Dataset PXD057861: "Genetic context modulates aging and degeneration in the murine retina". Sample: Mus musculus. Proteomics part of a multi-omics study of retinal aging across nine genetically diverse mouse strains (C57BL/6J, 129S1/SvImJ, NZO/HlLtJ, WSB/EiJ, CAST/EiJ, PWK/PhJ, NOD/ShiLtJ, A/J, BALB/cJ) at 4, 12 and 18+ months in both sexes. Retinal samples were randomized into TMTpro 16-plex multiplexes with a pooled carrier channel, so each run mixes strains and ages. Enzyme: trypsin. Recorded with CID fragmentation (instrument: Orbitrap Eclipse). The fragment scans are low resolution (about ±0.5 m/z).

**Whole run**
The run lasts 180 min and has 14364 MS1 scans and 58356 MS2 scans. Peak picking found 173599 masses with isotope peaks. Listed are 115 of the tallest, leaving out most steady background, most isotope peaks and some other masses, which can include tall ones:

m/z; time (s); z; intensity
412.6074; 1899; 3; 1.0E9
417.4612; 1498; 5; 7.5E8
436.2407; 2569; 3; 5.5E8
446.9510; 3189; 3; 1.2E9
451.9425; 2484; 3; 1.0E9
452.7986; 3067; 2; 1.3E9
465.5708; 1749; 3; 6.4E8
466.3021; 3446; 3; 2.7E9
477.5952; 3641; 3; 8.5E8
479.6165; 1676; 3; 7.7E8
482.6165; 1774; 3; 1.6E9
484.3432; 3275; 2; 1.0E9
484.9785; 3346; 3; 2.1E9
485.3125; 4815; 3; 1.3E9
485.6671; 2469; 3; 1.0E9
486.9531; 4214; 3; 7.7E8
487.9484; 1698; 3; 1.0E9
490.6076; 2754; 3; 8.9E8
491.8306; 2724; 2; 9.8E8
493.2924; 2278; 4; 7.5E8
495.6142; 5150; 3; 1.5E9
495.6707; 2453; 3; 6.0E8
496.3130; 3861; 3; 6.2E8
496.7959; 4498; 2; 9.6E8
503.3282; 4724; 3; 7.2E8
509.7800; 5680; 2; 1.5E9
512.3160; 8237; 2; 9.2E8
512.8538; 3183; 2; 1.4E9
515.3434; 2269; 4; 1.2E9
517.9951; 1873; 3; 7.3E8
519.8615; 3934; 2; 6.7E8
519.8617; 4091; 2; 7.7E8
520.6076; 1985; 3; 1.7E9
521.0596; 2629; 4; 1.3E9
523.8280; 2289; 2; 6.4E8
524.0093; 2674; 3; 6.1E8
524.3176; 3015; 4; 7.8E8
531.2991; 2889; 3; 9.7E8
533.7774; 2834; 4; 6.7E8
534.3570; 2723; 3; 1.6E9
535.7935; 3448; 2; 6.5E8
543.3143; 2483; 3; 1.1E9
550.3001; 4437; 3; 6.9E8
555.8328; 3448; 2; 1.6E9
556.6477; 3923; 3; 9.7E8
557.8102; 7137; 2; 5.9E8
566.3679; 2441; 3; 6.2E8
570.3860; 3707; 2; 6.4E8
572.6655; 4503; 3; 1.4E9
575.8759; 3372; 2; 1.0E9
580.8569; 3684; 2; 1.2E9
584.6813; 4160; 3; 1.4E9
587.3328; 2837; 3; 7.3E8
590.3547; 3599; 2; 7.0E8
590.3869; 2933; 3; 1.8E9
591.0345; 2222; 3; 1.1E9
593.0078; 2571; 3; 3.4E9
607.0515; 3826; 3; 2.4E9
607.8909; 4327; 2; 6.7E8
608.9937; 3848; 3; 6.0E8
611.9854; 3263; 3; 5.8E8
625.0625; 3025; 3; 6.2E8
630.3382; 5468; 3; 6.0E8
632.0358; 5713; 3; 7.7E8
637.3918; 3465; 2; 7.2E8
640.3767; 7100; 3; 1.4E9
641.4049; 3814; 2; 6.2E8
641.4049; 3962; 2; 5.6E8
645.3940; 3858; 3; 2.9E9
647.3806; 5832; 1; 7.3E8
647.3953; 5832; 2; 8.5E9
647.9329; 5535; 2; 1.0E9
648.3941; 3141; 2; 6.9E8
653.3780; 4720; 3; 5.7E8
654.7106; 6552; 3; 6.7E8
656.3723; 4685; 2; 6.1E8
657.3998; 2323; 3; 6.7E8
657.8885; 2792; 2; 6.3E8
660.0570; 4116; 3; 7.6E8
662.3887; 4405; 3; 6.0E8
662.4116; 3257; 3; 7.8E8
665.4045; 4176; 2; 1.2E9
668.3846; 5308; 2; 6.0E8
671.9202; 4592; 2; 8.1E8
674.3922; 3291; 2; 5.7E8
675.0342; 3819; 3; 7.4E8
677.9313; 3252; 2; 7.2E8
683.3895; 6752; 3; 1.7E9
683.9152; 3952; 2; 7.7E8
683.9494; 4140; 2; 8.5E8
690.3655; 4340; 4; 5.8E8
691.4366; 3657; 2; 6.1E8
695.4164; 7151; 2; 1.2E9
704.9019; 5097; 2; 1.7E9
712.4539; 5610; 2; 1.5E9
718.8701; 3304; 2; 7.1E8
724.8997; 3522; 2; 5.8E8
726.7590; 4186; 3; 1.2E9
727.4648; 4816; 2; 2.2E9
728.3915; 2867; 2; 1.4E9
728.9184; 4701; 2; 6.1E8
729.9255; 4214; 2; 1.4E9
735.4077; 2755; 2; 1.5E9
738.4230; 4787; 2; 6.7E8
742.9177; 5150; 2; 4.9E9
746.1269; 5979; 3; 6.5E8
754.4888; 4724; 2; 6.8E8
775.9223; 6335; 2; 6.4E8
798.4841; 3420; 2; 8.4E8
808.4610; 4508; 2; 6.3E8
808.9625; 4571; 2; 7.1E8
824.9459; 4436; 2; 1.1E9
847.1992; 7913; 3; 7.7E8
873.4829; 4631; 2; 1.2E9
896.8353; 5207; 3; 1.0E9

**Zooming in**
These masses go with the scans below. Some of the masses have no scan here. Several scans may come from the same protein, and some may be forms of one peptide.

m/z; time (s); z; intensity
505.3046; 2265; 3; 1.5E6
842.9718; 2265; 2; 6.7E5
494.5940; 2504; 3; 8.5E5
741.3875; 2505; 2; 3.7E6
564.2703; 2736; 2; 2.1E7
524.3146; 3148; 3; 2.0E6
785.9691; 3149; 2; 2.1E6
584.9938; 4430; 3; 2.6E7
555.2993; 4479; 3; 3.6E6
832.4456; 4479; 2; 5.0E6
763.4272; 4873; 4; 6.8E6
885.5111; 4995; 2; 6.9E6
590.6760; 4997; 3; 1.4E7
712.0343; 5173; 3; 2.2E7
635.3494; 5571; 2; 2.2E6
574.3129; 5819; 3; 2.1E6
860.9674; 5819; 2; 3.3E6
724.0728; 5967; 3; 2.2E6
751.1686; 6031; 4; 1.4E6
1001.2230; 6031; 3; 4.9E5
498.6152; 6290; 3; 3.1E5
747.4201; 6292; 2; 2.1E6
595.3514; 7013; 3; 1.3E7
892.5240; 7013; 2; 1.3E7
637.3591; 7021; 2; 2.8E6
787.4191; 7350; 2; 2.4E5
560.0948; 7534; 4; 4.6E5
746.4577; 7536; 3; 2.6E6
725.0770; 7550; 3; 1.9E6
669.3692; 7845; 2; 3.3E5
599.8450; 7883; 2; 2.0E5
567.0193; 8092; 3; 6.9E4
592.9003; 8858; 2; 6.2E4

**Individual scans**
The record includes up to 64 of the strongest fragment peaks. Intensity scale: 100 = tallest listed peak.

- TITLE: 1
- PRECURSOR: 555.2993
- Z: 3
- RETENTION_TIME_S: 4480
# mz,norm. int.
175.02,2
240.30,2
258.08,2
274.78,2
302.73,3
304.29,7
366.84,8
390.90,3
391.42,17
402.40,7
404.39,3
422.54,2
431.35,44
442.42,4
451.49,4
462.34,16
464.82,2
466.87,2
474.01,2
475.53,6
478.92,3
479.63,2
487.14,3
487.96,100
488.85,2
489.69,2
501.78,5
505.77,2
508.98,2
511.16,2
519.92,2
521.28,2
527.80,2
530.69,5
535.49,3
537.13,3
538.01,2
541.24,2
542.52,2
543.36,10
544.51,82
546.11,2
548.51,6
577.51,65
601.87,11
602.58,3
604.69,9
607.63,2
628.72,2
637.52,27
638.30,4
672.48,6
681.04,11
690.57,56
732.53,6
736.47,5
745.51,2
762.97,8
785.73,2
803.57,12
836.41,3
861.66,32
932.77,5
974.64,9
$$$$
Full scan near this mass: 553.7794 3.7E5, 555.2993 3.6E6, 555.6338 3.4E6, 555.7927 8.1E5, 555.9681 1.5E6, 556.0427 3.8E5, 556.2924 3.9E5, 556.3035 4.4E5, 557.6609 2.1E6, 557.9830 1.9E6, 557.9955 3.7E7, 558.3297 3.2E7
Match: (+304.21)-VAEQELLDASER
Assignment confidence: 99%
Next best: none found
Assignments: {"487.96": "b6++", "544.51": "b7++", "577.51": "y5+", "690.57": "y6+", "431.35": "b5++", "861.66": "b5+", "637.52": "b9++", "391.42": "y3+", "462.34": "y4+", "803.57": "y7+", "681.04": "b10++", "601.87": "b8++", "604.69": "b3+", "974.64": "b6+", "304.29": "y2+", "402.40": "y7++", "732.53": "b4+", "475.53": "b2+", "932.77": "y8+", "404.39": "b1+", "466.87": "y8++"}

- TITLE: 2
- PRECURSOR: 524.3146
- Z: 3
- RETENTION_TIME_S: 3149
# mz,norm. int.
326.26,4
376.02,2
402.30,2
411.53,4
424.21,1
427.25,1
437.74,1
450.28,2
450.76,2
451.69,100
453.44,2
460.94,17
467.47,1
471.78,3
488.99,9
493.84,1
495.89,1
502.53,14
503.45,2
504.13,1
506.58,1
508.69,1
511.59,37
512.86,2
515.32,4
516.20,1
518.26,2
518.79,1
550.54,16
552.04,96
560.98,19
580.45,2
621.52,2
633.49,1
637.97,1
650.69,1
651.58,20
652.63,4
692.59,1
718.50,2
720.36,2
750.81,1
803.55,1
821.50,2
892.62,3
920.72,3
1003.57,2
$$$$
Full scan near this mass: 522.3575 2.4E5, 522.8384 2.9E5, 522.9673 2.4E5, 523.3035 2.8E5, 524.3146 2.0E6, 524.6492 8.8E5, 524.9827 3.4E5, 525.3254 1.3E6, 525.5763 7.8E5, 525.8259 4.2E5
Match: (+304.21)-TEGGATVTVK(+304.21)
Assignment confidence: 99%
Next best: none found
Assignments: {"451.69": "y1+", "552.04": "b9-H2O++", "511.59": "b8++", "651.58": "y3+", "560.98": "b9++", "460.94": "b7++", "550.54": "y2+", "502.53": "b8-H2O++", "652.63": "y3+ 13C", "411.53": "b6++", "326.26": "y3++", "920.72": "b7+", "376.02": "y4++", "402.30": "b6-H2O++", "720.36": "b5+", "821.50": "b6+"}

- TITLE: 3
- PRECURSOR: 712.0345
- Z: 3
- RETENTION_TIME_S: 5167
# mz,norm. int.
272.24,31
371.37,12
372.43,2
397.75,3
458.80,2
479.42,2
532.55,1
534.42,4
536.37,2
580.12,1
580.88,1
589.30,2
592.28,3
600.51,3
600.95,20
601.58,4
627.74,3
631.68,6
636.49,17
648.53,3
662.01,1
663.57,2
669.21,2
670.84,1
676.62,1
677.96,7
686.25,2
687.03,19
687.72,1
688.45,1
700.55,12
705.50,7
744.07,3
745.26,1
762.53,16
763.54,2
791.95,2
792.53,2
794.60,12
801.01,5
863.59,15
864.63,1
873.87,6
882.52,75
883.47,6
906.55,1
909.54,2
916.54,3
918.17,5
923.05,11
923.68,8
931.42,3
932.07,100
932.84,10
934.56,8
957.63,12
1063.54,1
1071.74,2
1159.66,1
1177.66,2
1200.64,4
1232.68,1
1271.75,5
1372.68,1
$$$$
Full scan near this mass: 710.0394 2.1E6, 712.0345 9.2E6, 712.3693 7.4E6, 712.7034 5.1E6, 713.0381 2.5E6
Match: (+304.21)-INVYYNEATGGNYVPR
Assignment confidence: 99%
Next best: none found
Assignments: {"932.07": "b14++", "882.52": "b13++", "272.24": "y2+", "600.95": "b7++", "687.03": "b9++", "636.49": "b8++", "762.53": "y7+", "863.59": "y8+", "371.37": "y3+", "794.60": "b4+", "957.63": "b5+", "923.05": "b14-H2O++", "934.56": "y9+", "705.50": "y6+", "677.96": "b9-H2O++", "801.01": "b12++", "1271.75": "b8+", "534.42": "y4+", "1200.64": "b7+", "648.53": "y5+", "916.54": "y9-H2O+", "479.42": "b5++", "536.37": "b6++", "1177.66": "y11+", "763.54": "y7+ 13C", "1071.74": "b6+", "372.43": "y3+ 13C", "864.63": "y8+ 13C"}

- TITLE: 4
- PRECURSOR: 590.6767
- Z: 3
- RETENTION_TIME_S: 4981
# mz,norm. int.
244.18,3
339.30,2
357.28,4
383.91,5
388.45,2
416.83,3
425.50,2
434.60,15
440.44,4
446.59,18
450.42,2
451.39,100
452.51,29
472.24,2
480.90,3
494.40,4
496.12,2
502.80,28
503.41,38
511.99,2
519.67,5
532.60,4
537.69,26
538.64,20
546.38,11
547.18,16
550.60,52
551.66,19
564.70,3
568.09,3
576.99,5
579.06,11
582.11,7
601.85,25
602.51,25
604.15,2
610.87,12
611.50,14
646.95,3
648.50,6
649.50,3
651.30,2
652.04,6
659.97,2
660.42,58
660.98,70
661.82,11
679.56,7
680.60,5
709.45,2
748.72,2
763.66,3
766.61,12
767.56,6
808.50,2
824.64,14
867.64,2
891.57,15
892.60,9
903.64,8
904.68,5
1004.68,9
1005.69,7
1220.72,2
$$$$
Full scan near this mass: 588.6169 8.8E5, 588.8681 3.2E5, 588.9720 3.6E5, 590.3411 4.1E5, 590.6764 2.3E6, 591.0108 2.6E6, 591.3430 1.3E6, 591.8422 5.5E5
Match: (+304.21)-TLEDQLSEVK(+304.21)
Assignment confidence: 99%
Next best: none found
Assignments: {"451.39": "y1+", "660.42": "b9++", "550.60": "y2+", "452.51": "y1+ 13C", "502.80": "b6++", "537.69": "b7-H2O++", "601.85": "b8-H2O++", "551.66": "y2+ 13C", "446.59": "b5++", "891.57": "b5+", "610.87": "b8++", "766.61": "y4+", "546.38": "b7++", "892.60": "b5+ 13C", "1004.68": "b6+", "679.56": "y3+", "767.56": "y4+ 13C", "648.50": "b3+", "383.91": "y4++", "440.44": "y5++", "649.50": "b3+ 13C", "763.66": "b4+", "1220.72": "b8+"}

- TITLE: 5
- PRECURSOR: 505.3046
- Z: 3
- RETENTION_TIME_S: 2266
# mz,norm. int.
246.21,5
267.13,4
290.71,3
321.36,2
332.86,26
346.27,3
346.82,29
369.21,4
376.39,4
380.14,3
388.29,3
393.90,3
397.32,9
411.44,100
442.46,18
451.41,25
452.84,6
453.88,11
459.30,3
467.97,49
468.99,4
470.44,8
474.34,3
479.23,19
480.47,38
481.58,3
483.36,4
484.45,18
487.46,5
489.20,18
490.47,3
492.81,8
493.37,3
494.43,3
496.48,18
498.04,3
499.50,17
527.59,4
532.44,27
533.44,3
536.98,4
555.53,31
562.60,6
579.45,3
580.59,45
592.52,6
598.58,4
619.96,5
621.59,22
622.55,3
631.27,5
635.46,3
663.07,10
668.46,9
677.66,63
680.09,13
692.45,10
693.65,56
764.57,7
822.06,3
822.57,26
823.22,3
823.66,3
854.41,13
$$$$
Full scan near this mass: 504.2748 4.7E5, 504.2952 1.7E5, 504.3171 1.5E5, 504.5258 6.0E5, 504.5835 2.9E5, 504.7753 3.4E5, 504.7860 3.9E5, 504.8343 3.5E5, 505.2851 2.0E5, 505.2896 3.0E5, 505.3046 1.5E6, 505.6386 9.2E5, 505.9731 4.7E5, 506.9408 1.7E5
Match: (+304.21)-HIHELEK(+304.21)
Assignment confidence: 98%
Next best: none found
Assignments: {"411.44": "b4++", "693.65": "y3+", "467.97": "b5++", "580.59": "y2+", "480.47": "y5++", "555.53": "b2+", "346.82": "b3++", "532.44": "b6++", "822.57": "y4+", "451.41": "y1+", "442.46": "b1+", "499.50": "p-H2O+++", "692.45": "b3+", "536.98": "y6++", "527.59": "a2+"}

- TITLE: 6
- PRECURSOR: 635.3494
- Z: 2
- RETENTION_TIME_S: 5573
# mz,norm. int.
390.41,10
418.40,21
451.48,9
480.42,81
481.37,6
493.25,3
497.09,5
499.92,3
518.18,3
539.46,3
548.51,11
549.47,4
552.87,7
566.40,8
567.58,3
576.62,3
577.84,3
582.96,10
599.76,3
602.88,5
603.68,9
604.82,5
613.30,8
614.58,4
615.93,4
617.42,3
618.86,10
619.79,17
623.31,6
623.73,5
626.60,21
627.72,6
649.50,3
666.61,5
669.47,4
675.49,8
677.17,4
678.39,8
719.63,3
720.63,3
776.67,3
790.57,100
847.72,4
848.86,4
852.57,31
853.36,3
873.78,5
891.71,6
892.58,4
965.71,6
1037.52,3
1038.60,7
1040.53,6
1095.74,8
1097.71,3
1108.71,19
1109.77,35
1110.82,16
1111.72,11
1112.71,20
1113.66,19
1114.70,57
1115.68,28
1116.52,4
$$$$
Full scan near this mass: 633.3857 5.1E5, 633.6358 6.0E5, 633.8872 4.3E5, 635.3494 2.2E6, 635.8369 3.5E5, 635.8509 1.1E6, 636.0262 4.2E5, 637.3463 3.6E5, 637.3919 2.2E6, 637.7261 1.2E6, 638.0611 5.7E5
Match: (+304.21)-LWADTFGR
Assignment confidence: 99%
Next best: none found
Assignments: {"790.57": "b4+", "480.42": "y4+", "852.57": "y7+", "626.60": "p-H2O++", "418.40": "b1+", "390.41": "a1+", "1095.74": "b7+", "675.49": "b3+", "1038.60": "b6+", "891.71": "b5+", "481.37": "y4+ 13C", "892.58": "b5+ 13C", "649.50": "y6-NH3+"}

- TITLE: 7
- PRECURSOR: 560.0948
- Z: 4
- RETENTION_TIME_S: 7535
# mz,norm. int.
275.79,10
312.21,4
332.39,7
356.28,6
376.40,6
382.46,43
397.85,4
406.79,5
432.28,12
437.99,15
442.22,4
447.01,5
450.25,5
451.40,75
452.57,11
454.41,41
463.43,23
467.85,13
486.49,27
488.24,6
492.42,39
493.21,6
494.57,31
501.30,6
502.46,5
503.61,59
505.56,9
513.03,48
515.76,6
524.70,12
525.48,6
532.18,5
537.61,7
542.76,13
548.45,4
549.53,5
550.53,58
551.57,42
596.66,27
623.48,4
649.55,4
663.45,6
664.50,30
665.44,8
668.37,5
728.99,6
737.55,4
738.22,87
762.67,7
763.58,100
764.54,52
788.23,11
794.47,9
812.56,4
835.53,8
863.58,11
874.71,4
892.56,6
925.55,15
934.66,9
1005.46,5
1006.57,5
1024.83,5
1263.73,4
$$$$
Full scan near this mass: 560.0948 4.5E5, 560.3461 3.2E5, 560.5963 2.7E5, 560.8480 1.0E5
Match: (+304.21)-IVFVPGC(+57.02)SVPLTIVK(+304.21)
Assignment confidence: 99%
Next best: none found
Assignments: {"763.58": "b4+", "738.22": "y11++", "451.40": "y1+", "550.53": "y2+", "764.54": "y4+", "382.46": "b4++", "664.50": "b3+", "788.23": "b12++", "452.57": "y1+ 13C", "275.79": "y2++", "835.53": "b13-H2O++", "665.44": "b3+ 13C", "332.39": "y3++", "537.61": "y7++", "663.45": "y3+", "737.55": "b11++", "623.48": "b9-H2O++", "1263.73": "b9+"}

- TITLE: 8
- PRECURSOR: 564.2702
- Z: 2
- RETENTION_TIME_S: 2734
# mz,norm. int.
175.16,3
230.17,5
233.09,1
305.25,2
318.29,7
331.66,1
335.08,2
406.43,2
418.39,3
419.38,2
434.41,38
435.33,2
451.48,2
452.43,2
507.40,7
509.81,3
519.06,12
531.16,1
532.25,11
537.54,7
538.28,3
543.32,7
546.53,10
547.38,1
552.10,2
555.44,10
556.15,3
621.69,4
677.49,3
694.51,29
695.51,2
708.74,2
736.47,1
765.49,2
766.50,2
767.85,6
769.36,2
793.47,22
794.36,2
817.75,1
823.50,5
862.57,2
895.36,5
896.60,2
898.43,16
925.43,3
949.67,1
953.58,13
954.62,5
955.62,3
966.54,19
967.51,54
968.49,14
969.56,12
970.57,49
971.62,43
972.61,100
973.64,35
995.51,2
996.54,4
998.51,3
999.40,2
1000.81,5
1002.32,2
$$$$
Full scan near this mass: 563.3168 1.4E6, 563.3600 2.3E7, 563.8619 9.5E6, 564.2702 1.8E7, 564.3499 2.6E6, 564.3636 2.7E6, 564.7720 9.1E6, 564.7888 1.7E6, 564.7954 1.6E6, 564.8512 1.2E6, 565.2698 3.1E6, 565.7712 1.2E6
Match: unknown

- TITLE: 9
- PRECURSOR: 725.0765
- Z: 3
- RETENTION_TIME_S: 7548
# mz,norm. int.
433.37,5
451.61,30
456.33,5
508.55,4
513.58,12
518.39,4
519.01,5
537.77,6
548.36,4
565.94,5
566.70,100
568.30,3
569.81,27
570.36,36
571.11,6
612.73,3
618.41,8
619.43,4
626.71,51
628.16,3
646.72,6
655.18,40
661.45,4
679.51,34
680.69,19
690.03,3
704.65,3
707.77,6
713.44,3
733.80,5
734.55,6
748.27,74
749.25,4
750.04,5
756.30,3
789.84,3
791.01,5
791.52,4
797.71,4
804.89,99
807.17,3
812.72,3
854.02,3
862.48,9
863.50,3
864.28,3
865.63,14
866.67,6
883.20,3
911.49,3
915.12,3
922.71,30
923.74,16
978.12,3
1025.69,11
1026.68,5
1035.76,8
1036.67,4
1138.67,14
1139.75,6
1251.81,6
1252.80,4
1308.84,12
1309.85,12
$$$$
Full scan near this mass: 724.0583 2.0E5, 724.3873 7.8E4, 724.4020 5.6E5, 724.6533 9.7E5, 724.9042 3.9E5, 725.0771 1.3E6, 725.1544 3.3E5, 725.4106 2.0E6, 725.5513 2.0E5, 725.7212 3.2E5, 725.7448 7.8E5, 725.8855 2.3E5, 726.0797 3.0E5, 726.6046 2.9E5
Match: (+304.21)-AGTVDYNIIGWLDK(+304.21)
Assignment confidence: 99%
Next best: none found
Assignments: {"566.70": "y2+", "804.89": "b12++", "748.27": "b11++", "626.71": "b9++", "655.18": "b10++", "679.51": "y3+", "922.71": "y5+", "451.61": "y1+", "569.81": "b8++", "680.69": "y3+ 13C", "923.74": "y5+ 13C", "865.63": "y4+", "1138.67": "b8+", "513.58": "b7++", "1308.84": "b10+", "1309.85": "b10+ 13C", "1025.69": "b7+", "1035.76": "y6+", "1251.81": "b9+", "1139.75": "b8+ 13C", "866.67": "y4+ 13C", "1026.68": "b7+ 13C", "1036.67": "y6+ 13C", "1252.80": "b9+ 13C", "911.49": "b6+"}

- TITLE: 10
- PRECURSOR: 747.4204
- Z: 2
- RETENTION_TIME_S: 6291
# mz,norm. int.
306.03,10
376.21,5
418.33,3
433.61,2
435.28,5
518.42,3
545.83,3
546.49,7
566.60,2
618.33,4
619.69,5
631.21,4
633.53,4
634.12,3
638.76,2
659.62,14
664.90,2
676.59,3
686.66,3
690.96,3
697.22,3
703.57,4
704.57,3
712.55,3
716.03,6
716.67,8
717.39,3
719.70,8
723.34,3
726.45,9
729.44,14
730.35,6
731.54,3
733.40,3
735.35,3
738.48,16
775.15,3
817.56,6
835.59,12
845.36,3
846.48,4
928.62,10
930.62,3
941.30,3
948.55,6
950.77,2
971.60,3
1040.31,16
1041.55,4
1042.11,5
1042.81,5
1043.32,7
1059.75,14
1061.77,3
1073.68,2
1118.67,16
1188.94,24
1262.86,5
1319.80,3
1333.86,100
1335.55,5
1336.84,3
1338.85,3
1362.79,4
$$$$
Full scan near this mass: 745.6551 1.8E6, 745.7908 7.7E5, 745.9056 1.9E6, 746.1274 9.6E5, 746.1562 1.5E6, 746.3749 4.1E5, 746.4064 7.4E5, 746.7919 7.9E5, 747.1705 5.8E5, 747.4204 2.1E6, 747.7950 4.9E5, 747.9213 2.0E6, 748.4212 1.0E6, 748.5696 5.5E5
Match: (+304.21)-AGLLGTLEEMR
Assignment confidence: 99%
Next best: none found
Assignments: {"1188.94": "b9+", "738.48": "p-H2O++", "1118.67": "y10+", "659.62": "b4+", "1059.75": "b8+", "835.59": "y7+", "306.03": "y2+", "716.67": "b5+", "546.49": "b3+", "948.55": "y8+", "376.21": "b1+", "435.28": "y3+", "1061.77": "y9+", "1319.80": "b10+", "518.42": "a3+"}

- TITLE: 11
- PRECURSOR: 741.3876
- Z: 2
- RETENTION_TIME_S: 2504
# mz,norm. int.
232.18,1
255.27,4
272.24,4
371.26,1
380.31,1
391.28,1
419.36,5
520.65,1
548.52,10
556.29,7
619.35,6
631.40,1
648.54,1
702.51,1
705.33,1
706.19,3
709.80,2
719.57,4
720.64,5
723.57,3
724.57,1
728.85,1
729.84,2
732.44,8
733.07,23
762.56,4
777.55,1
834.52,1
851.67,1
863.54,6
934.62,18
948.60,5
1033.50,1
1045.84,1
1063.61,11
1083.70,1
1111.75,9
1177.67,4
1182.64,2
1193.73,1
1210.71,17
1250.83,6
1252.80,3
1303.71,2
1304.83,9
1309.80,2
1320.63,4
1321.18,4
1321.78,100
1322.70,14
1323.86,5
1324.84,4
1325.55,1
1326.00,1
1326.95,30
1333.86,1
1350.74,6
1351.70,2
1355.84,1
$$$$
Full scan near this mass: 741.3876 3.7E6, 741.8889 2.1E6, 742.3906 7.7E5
Compared with scan 3, this peptide measures about 652.32 Da lighter. The peaks in common include scan 3's y2+, y7+, y8+ and y9+. Shifted by that mass: that scan's b6+ to 419.36 (b1+ here), b7+ to 548.52 (b2+ here), b8+ to 619.35 (b3+ here).
Match: (+304.21)-NEATGGNYVPR
Assignment confidence: 99%
Next best: none found
Assignments: {"934.62": "y9+", "1210.71": "b9+", "1063.61": "y10+", "548.52": "b2+", "1111.75": "b8+", "732.44": "p-H2O++", "619.35": "b3+", "863.54": "y8+", "720.64": "b4+", "948.60": "b7+", "419.36": "b1+", "272.24": "y2+", "762.56": "y7+", "255.27": "y2-NH3+", "777.55": "b5+", "834.52": "b6+"}

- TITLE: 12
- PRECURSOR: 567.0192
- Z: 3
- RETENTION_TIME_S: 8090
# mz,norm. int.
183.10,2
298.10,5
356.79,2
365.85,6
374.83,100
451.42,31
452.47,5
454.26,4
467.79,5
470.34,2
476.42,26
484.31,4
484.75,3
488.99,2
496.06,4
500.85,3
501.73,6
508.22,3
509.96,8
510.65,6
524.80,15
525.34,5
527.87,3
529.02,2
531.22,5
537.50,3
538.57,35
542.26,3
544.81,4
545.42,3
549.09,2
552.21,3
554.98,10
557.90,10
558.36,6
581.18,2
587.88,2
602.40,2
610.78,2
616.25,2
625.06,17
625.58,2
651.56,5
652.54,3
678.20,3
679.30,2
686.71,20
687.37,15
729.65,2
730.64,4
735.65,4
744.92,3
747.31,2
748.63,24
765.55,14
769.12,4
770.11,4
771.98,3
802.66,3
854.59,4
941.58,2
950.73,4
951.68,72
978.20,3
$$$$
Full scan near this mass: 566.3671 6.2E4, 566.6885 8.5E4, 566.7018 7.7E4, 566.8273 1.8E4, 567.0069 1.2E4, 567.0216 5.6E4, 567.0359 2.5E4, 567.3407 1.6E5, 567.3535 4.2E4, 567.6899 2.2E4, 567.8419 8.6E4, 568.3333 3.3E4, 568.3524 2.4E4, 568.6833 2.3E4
Match: (+304.21)-IFSLWPLSK(+304.21)
Assignment confidence: 99%
Next best: none found
Assignments: {"374.83": "y4++", "951.68": "b5+", "538.57": "y2+", "451.42": "y1+", "476.42": "b5++", "748.63": "y4+", "625.06": "b8++", "524.80": "b6++ or y6++", "765.55": "b4+", "651.56": "y3+", "452.47": "y1+ 13C", "537.50": "a2+"}

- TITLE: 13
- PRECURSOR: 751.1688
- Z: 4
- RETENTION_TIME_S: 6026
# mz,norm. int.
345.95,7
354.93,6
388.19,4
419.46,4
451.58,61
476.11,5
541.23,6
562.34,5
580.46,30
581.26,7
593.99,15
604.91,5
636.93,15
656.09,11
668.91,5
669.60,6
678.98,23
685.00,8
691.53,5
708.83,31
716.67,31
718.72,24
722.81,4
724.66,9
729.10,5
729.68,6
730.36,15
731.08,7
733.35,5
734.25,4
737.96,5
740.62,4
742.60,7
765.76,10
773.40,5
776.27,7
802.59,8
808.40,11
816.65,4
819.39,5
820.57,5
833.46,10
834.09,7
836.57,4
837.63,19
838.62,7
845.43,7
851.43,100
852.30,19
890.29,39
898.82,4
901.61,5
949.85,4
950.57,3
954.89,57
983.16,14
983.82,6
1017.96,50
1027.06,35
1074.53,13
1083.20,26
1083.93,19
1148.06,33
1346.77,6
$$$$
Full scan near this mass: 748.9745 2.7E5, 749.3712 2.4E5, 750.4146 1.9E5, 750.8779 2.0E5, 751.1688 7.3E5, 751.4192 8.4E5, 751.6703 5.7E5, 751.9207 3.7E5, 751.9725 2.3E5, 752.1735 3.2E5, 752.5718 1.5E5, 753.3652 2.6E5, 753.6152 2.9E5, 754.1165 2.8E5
Match: (+304.21)-TK(+304.21)LEQQVDDLEGSLEQEK(+304.21)
Assignment confidence: 99%
Next best: none found
Assignments: {"451.58": "y1+", "954.89": "b11++", "890.29": "b10++", "1148.06": "b15++", "708.83": "y3+", "580.46": "y2+", "718.72": "b7++", "837.63": "y4+", "983.16": "b12++", "1074.53": "b14-H2O++ or y16-NH3++", "833.46": "y12++ or b9++", "581.26": "y2+ 13C", "541.23": "b4++", "354.93": "y3++", "691.53": "y3-NH3+", "476.11": "y5++", "419.46": "y4++", "950.57": "y5+"}

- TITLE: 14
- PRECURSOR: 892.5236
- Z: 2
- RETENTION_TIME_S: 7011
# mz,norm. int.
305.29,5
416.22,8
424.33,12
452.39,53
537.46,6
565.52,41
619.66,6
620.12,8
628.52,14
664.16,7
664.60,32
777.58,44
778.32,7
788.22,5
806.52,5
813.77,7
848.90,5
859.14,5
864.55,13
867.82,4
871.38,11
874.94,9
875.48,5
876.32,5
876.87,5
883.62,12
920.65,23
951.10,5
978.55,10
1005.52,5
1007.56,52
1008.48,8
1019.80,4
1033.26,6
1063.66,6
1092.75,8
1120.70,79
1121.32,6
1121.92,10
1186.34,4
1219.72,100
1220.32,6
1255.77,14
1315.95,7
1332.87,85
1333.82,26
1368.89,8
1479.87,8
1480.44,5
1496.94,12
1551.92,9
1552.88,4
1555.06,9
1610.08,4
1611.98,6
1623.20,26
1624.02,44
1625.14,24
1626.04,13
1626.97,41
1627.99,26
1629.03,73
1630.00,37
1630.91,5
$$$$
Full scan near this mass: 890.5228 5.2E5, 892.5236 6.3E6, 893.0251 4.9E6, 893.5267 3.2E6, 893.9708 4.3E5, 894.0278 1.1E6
Match: (+304.21)-FIVLSNNYLQIR
Assignment confidence: 99%
Next best: none found
Assignments: {"1219.72": "y10+", "1332.87": "y11+", "1120.70": "y9+", "452.39": "b1+", "1007.56": "y8+", "777.58": "b4+", "565.52": "b2+", "664.60": "b3+", "1333.82": "y11+ 13C", "920.65": "y7+", "1255.77": "b8+", "864.55": "b5+", "424.33": "a1+", "1496.94": "b10+", "883.62": "p-H2O++", "978.55": "b6+", "1092.75": "b7+", "1008.48": "y8+ 13C", "1479.87": "b10-NH3+", "416.22": "y3+", "1368.89": "b9+", "1315.95": "y11-NH3+", "537.46": "a2+", "806.52": "y6+", "1610.08": "b11+"}

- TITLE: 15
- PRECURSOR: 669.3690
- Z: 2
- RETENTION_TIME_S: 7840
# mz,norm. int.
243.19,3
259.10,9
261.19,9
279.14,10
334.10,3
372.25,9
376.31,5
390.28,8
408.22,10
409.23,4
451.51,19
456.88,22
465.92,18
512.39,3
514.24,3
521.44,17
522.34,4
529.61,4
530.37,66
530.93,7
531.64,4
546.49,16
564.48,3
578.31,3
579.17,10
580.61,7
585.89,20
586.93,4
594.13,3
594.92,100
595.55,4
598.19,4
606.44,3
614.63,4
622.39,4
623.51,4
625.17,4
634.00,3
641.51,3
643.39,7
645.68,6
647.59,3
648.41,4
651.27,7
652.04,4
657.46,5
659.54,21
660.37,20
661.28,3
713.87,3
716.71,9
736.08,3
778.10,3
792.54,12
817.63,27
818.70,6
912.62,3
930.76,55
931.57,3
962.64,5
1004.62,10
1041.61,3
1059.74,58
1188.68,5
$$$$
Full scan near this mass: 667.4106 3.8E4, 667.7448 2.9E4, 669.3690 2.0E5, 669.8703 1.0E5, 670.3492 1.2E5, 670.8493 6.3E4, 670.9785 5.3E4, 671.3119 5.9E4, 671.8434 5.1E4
Against scan 10, the neutral mass is about 156.10 Da lighter. Recurring here: that scan's b1+, b3+, b4+, b5+, b8+ and b9+. Shifted by that mass: that scan's y3+ to 279.14 (y2+ here), y8+ to 792.54 (y7+ here), y10+ to 962.64 (y9+ here).
Match: (+304.21)-AGLLGTLEEM
Assignment confidence: 99%
Next best: none found
Assignments: {"1059.74": "b8+", "930.76": "b7+", "817.63": "b6+", "659.54": "b4+", "521.44": "y4+", "546.49": "b3+", "792.54": "y7+", "279.14": "y2+", "408.22": "y3+", "261.19": "y2-H2O+", "716.71": "b5+", "390.28": "y3-H2O+", "818.70": "b6+ 13C", "962.64": "y9+", "376.31": "b1+", "1188.68": "b9+", "522.34": "y4+ 13C", "622.39": "y5+", "641.51": "b4-H2O+", "931.57": "b7+ 13C", "912.62": "b7-H2O+"}

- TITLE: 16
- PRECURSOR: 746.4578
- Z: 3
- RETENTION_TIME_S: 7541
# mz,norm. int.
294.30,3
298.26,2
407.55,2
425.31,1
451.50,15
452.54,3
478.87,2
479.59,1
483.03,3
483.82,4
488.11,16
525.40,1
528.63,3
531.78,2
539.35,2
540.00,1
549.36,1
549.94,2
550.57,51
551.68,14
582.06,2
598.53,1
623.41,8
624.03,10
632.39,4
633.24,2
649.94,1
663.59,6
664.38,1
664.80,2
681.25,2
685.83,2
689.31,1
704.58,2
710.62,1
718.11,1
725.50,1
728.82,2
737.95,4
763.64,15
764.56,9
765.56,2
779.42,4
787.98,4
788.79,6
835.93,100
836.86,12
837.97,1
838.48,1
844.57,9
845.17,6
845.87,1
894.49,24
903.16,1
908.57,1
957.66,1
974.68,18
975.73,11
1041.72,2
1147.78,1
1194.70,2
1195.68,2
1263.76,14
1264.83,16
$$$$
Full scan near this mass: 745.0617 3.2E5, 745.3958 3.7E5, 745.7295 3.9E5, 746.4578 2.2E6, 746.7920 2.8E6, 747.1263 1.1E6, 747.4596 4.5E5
Same neutral mass as scan 7, in a different charge state and at about the same time. Recurring here: scan 7's b4+, b9+, y1+, y2+ and y3+.
Match: (+304.21)-IVFVPGC(+57.02)SVPLTIVK(+304.21)
Assignment confidence: 99%
Next best: none found
Assignments: {"835.93": "b13-H2O++", "550.57": "y2+", "894.49": "b14++", "974.68": "y6+", "488.11": "y6++", "763.64": "b4+", "451.50": "y1+", "1263.76": "b9+", "551.68": "y2+ 13C", "975.73": "y6+ 13C", "844.57": "b13++", "623.41": "b9-H2O++", "663.59": "y3+", "632.39": "b9++", "452.54": "y1+ 13C", "528.63": "y7-H2O++"}

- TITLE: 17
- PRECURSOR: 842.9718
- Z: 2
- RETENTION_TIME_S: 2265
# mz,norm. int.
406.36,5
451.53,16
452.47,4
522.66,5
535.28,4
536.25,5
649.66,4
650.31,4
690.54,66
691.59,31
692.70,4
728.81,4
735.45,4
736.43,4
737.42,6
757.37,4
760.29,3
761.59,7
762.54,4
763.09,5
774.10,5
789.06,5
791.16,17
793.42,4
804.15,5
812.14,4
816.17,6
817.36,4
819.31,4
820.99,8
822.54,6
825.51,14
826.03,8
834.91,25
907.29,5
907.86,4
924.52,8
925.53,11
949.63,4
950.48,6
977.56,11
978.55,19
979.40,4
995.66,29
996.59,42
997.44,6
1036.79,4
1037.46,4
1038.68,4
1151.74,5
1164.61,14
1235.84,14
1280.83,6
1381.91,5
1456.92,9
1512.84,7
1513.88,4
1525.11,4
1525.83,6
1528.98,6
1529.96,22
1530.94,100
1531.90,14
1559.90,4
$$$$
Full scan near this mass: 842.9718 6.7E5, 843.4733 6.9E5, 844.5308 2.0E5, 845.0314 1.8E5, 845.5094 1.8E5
Match: (+304.21)-TENSTSAPAAK(+304.21)
Assignment confidence: 99%
Next best: none found
Assignments: {"690.54": "y4+", "691.59": "y4+ 13C", "995.66": "b7+", "834.91": "p-NH3++", "978.55": "b7-NH3+", "451.53": "y1+", "977.56": "b7-H2O+", "924.52": "b6+", "761.59": "y5+", "406.36": "b1+", "1036.79": "y8+", "979.40": "b7-NH3+ 13C", "736.43": "b4+", "535.28": "b2+", "949.63": "y7+", "452.47": "y1+ 13C"}

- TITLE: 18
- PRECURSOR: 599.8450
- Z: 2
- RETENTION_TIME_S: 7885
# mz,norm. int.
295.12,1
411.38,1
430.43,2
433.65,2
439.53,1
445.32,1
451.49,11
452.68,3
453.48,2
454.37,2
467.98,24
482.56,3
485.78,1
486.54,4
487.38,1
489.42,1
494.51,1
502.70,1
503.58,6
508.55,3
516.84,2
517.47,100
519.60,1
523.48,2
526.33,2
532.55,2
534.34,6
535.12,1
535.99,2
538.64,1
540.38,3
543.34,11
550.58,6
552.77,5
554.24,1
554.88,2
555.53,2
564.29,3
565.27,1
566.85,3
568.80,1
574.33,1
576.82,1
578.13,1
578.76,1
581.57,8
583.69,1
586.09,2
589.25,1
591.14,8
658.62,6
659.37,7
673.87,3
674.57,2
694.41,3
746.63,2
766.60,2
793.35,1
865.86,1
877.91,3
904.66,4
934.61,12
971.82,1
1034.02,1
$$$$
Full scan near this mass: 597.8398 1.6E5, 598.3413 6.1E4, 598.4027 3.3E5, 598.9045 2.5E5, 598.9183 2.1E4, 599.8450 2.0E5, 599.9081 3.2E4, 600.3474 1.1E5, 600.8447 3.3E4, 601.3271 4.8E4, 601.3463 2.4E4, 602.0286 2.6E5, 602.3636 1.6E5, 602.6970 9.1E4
Match: (+304.21)-QLLSMGVF
Assignment confidence: 70%
Next best: none found
Assignments: {"934.61": "b6+", "591.14": "p-H2O++", "659.37": "b3+", "540.38": "y5+", "746.63": "b4+", "766.60": "y7+"}

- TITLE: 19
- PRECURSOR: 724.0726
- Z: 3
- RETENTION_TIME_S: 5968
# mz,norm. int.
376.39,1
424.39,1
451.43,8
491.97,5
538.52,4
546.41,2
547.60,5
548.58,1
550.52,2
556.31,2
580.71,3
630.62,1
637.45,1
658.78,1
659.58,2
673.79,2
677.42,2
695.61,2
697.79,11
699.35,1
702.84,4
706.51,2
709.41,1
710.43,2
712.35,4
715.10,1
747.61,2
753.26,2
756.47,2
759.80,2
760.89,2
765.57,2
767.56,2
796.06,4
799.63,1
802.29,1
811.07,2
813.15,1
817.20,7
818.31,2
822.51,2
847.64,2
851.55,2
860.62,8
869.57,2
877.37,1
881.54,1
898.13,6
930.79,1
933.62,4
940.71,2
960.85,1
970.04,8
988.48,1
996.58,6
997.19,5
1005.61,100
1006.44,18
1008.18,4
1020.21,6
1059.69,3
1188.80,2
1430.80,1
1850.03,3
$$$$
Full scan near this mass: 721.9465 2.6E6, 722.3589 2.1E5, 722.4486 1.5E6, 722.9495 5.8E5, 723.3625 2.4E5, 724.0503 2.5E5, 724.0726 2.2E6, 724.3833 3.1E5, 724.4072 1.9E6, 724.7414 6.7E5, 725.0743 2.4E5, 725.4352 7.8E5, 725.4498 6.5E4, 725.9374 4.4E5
Relative to scan 10, the neutral mass is about 676.37 Da heavier. Recurring here: scan 10's b4+, b8+ and b9+.
Match: (+304.21)-AGLLGTLEEMRDEK(+304.21)
Assignment confidence: 99%
Next best: none found
Assignments: {"451.43": "y1+", "860.62": "b13++", "898.13": "y13++", "491.97": "y5++", "796.06": "b12++", "1059.69": "b8+", "851.55": "y4+", "747.61": "y10-H2O++", "556.31": "y6++", "1188.80": "b9+", "869.57": "y12++", "659.58": "b4+", "756.47": "y10++", "695.61": "y3+"}

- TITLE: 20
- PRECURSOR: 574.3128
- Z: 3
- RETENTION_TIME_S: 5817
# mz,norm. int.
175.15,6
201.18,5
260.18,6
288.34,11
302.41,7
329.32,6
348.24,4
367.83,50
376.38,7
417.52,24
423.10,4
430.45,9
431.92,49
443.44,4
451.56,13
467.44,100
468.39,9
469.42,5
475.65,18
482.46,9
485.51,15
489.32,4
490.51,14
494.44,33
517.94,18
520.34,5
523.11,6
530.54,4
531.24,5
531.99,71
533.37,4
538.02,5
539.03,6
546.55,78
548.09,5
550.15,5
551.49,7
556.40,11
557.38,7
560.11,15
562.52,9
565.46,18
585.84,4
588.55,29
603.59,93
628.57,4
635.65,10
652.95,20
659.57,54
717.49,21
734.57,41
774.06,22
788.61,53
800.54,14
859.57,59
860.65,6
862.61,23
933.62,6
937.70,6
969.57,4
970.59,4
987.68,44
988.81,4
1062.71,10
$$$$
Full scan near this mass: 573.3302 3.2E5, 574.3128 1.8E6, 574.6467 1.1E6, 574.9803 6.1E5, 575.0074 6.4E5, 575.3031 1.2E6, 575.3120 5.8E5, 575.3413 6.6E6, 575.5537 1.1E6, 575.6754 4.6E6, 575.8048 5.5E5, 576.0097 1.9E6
Match: (+304.21)-ANLMQAEIEELR
Assignment confidence: 99%
Next best: none found
Assignments: {"467.44": "b6++", "603.59": "b3+", "546.55": "y4+", "531.99": "b7++", "859.57": "y7+", "659.57": "y5+", "788.61": "y6+", "431.92": "b5++", "987.68": "y8+", "734.57": "b4+", "494.44": "y8++", "588.55": "b8++", "417.52": "y3+", "862.61": "b5+", "774.06": "b11++", "717.49": "b10++ or b4-NH3+", "652.95": "b9++", "485.51": "y8-H2O++", "560.11": "y9++", "490.51": "b2+", "288.34": "y2+", "1062.71": "b7+", "430.45": "y7++", "376.38": "b1+", "933.62": "b6+", "860.65": "y7+ 13C", "523.11": "b7-H2O++", "175.15": "y1+", "988.81": "y8+ 13C"}

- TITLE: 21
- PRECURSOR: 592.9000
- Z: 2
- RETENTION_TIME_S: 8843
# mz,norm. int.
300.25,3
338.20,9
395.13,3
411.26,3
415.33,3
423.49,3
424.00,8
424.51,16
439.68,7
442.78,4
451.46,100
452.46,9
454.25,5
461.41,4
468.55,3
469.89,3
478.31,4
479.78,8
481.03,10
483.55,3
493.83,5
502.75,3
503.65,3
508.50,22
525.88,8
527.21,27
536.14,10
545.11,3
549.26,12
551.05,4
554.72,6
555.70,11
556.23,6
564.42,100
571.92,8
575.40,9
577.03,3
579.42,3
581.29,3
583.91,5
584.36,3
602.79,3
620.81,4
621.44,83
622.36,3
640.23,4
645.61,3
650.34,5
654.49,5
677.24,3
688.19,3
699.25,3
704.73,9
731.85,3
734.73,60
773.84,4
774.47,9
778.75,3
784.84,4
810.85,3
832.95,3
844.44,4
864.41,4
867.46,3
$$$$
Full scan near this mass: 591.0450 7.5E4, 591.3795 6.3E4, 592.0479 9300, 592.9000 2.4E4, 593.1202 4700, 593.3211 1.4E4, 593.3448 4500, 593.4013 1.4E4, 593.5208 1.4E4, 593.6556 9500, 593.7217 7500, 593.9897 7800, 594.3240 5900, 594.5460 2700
Match: no peptide assigned

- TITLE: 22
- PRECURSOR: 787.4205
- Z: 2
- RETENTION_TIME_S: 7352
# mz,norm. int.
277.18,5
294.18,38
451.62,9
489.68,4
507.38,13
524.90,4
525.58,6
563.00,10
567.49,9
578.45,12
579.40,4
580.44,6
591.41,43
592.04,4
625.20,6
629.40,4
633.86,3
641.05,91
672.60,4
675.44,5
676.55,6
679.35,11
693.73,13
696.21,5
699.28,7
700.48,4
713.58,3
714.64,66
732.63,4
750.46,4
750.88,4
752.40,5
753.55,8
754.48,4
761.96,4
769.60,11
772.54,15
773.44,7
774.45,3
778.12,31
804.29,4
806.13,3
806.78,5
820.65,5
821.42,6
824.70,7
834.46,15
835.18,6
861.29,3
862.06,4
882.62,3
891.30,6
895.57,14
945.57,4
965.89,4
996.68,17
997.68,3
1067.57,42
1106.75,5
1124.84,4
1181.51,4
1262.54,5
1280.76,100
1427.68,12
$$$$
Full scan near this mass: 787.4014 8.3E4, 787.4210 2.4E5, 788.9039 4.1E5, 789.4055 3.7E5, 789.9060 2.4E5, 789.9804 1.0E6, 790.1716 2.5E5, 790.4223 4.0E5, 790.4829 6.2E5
Match: (+304.21)-YVWAATAGGVFQ
Assignment confidence: 99%
Next best: none found
Assignments: {"1280.76": "b10+", "1067.57": "b7+", "294.18": "y2+", "778.12": "p-H2O++", "996.68": "b6+", "895.57": "b5+", "507.38": "y5+", "578.45": "y6+", "1427.68": "b11+", "679.35": "y7+", "567.49": "b2+", "753.55": "b3+", "824.70": "b4+", "821.42": "y9+", "277.18": "y2-NH3+", "750.46": "y8+", "1124.84": "b8+", "754.48": "b3+ 13C", "579.40": "y6+ 13C", "997.68": "b6+ 13C"}

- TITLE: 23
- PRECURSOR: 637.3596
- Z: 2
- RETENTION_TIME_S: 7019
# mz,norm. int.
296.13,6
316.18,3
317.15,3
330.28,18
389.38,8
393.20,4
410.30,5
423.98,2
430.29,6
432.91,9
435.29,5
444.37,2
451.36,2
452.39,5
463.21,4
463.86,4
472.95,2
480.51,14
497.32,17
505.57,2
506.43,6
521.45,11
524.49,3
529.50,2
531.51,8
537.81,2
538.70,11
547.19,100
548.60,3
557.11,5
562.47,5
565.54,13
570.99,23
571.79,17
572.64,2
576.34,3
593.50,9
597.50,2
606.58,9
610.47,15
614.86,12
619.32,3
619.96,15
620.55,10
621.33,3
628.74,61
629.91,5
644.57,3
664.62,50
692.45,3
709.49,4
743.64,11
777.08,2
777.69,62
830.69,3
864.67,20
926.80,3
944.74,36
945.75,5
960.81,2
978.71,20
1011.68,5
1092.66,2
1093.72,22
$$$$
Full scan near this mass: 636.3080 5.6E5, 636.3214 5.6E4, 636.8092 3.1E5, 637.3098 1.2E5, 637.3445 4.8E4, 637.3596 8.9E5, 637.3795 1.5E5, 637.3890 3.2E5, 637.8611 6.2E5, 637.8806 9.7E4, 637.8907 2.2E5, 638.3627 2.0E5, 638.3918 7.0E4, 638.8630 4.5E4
Compared with scan 14, this peptide measures about 510.33 Da lighter. Shared peaks include scan 14's b1+, b2+, b3+, b4+, b5+, b6+ and b7+. Moved by the same mass: that scan's y6+ to 296.13 (y2+ here), y7+ to 410.30 (y3+ here), y8+ to 497.32 (y4+ here), y9+ to 610.47 (y5+ here), y10+ to 709.49 (y6+ here).
Match: (+304.21)-FIVLSNNY
Assignment confidence: 99%
Next best: none found
Assignments: {"777.69": "b4+", "628.74": "p-H2O++", "664.62": "b3+", "978.71": "b6+", "864.67": "b5+", "497.32": "y4+", "610.47": "y5+", "565.54": "b2+", "593.50": "y5-NH3+", "296.13": "y2+", "410.30": "y3+", "452.39": "b1+", "709.49": "y6+", "393.20": "y3-NH3+", "692.45": "y6-NH3+", "1092.66": "b7+", "960.81": "b6-H2O+"}

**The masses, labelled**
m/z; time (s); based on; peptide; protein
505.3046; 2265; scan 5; (+304.21)-HIHELEK(+304.21); Myh4 (or a close relative)
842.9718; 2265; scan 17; (+304.21)-TENSTSAPAAK(+304.21); H1-0
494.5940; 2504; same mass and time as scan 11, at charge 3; (+304.21)-NEATGGNYVPR; Tubb4a
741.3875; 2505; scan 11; (+304.21)-NEATGGNYVPR; Tubb4a
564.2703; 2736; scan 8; no label; -
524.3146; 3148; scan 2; (+304.21)-TEGGATVTVK(+304.21); Myh4
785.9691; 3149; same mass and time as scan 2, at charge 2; (+304.21)-TEGGATVTVK(+304.21); Myh4
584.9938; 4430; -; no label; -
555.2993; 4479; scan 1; (+304.21)-VAEQELLDASER; Myh4
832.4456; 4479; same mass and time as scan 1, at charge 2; (+304.21)-VAEQELLDASER; Myh4
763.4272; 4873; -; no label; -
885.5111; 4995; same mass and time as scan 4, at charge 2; (+304.21)-TLEDQLSEVK(+304.21); Myh4
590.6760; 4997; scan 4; (+304.21)-TLEDQLSEVK(+304.21); Myh4
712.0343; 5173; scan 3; (+304.21)-INVYYNEATGGNYVPR; Tubb4a
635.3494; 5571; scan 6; (+304.21)-LWADTFGR; Cacna2d4
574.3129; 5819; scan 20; (+304.21)-ANLMQAEIEELR; Myh4
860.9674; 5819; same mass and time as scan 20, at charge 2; (+304.21)-ANLMQAEIEELR; Myh4
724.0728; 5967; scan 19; (+304.21)-AGLLGTLEEMRDEK(+304.21); Myh4
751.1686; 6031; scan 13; (+304.21)-TK(+304.21)LEQQVDDLEGSLEQEK(+304.21); Myh4 (or a close relative)
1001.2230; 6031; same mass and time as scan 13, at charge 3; (+304.21)-TK(+304.21)LEQQVDDLEGSLEQEK(+304.21); Myh4 (or a close relative)
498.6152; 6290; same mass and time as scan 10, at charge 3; (+304.21)-AGLLGTLEEMR; Myh4 (or a close relative)
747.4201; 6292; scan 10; (+304.21)-AGLLGTLEEMR; Myh4 (or a close relative)
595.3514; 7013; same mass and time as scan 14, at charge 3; (+304.21)-FIVLSNNYLQIR; Ncam1
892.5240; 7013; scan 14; (+304.21)-FIVLSNNYLQIR; Ncam1
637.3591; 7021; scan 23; (+304.21)-FIVLSNNY; Ncam1
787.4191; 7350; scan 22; (+304.21)-YVWAATAGGVFQ; Pfn2
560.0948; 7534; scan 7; (+304.21)-IVFVPGC(+57.02)SVPLTIVK(+304.21); Rars1
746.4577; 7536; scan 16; (+304.21)-IVFVPGC(+57.02)SVPLTIVK(+304.21); Rars1
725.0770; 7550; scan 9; (+304.21)-AGTVDYNIIGWLDK(+304.21); Myh4
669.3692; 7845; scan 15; (+304.21)-AGLLGTLEEM; Myh4 (or a close relative)
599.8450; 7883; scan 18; (+304.21)-QLLSMGVF (uncertain); Cacna2d4, if the peptide is right
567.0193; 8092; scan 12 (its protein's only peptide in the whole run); (+304.21)-IFSLWPLSK(+304.21); Casd1 (rests on one peptide)
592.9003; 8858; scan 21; no label; -

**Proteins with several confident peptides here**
- Scans 1, 2, 4, 5, 9, 10, 13, 15, 19 and 20: 10 peptides of Myosin-4 (Myh4, Q5SX39). These scans cover residues 64-73, 586-599, 771-784, 1029-1046, 1255-1264, 1526-1532, 1682-1693 and 1705-1716 of its 1939 residues. 4 of the peptides could also come from a close relative.
- Scans 3 and 11: 2 peptides of Tubulin beta-4A chain (Tubb4a, Q9D6F9). These scans cover residues 47-62 of its 444 residues.
- Scans 14 and 23: 2 peptides of Neural cell adhesion molecule 1 (Ncam1, P13595). These scans cover residues 166-177 of its 1115 residues.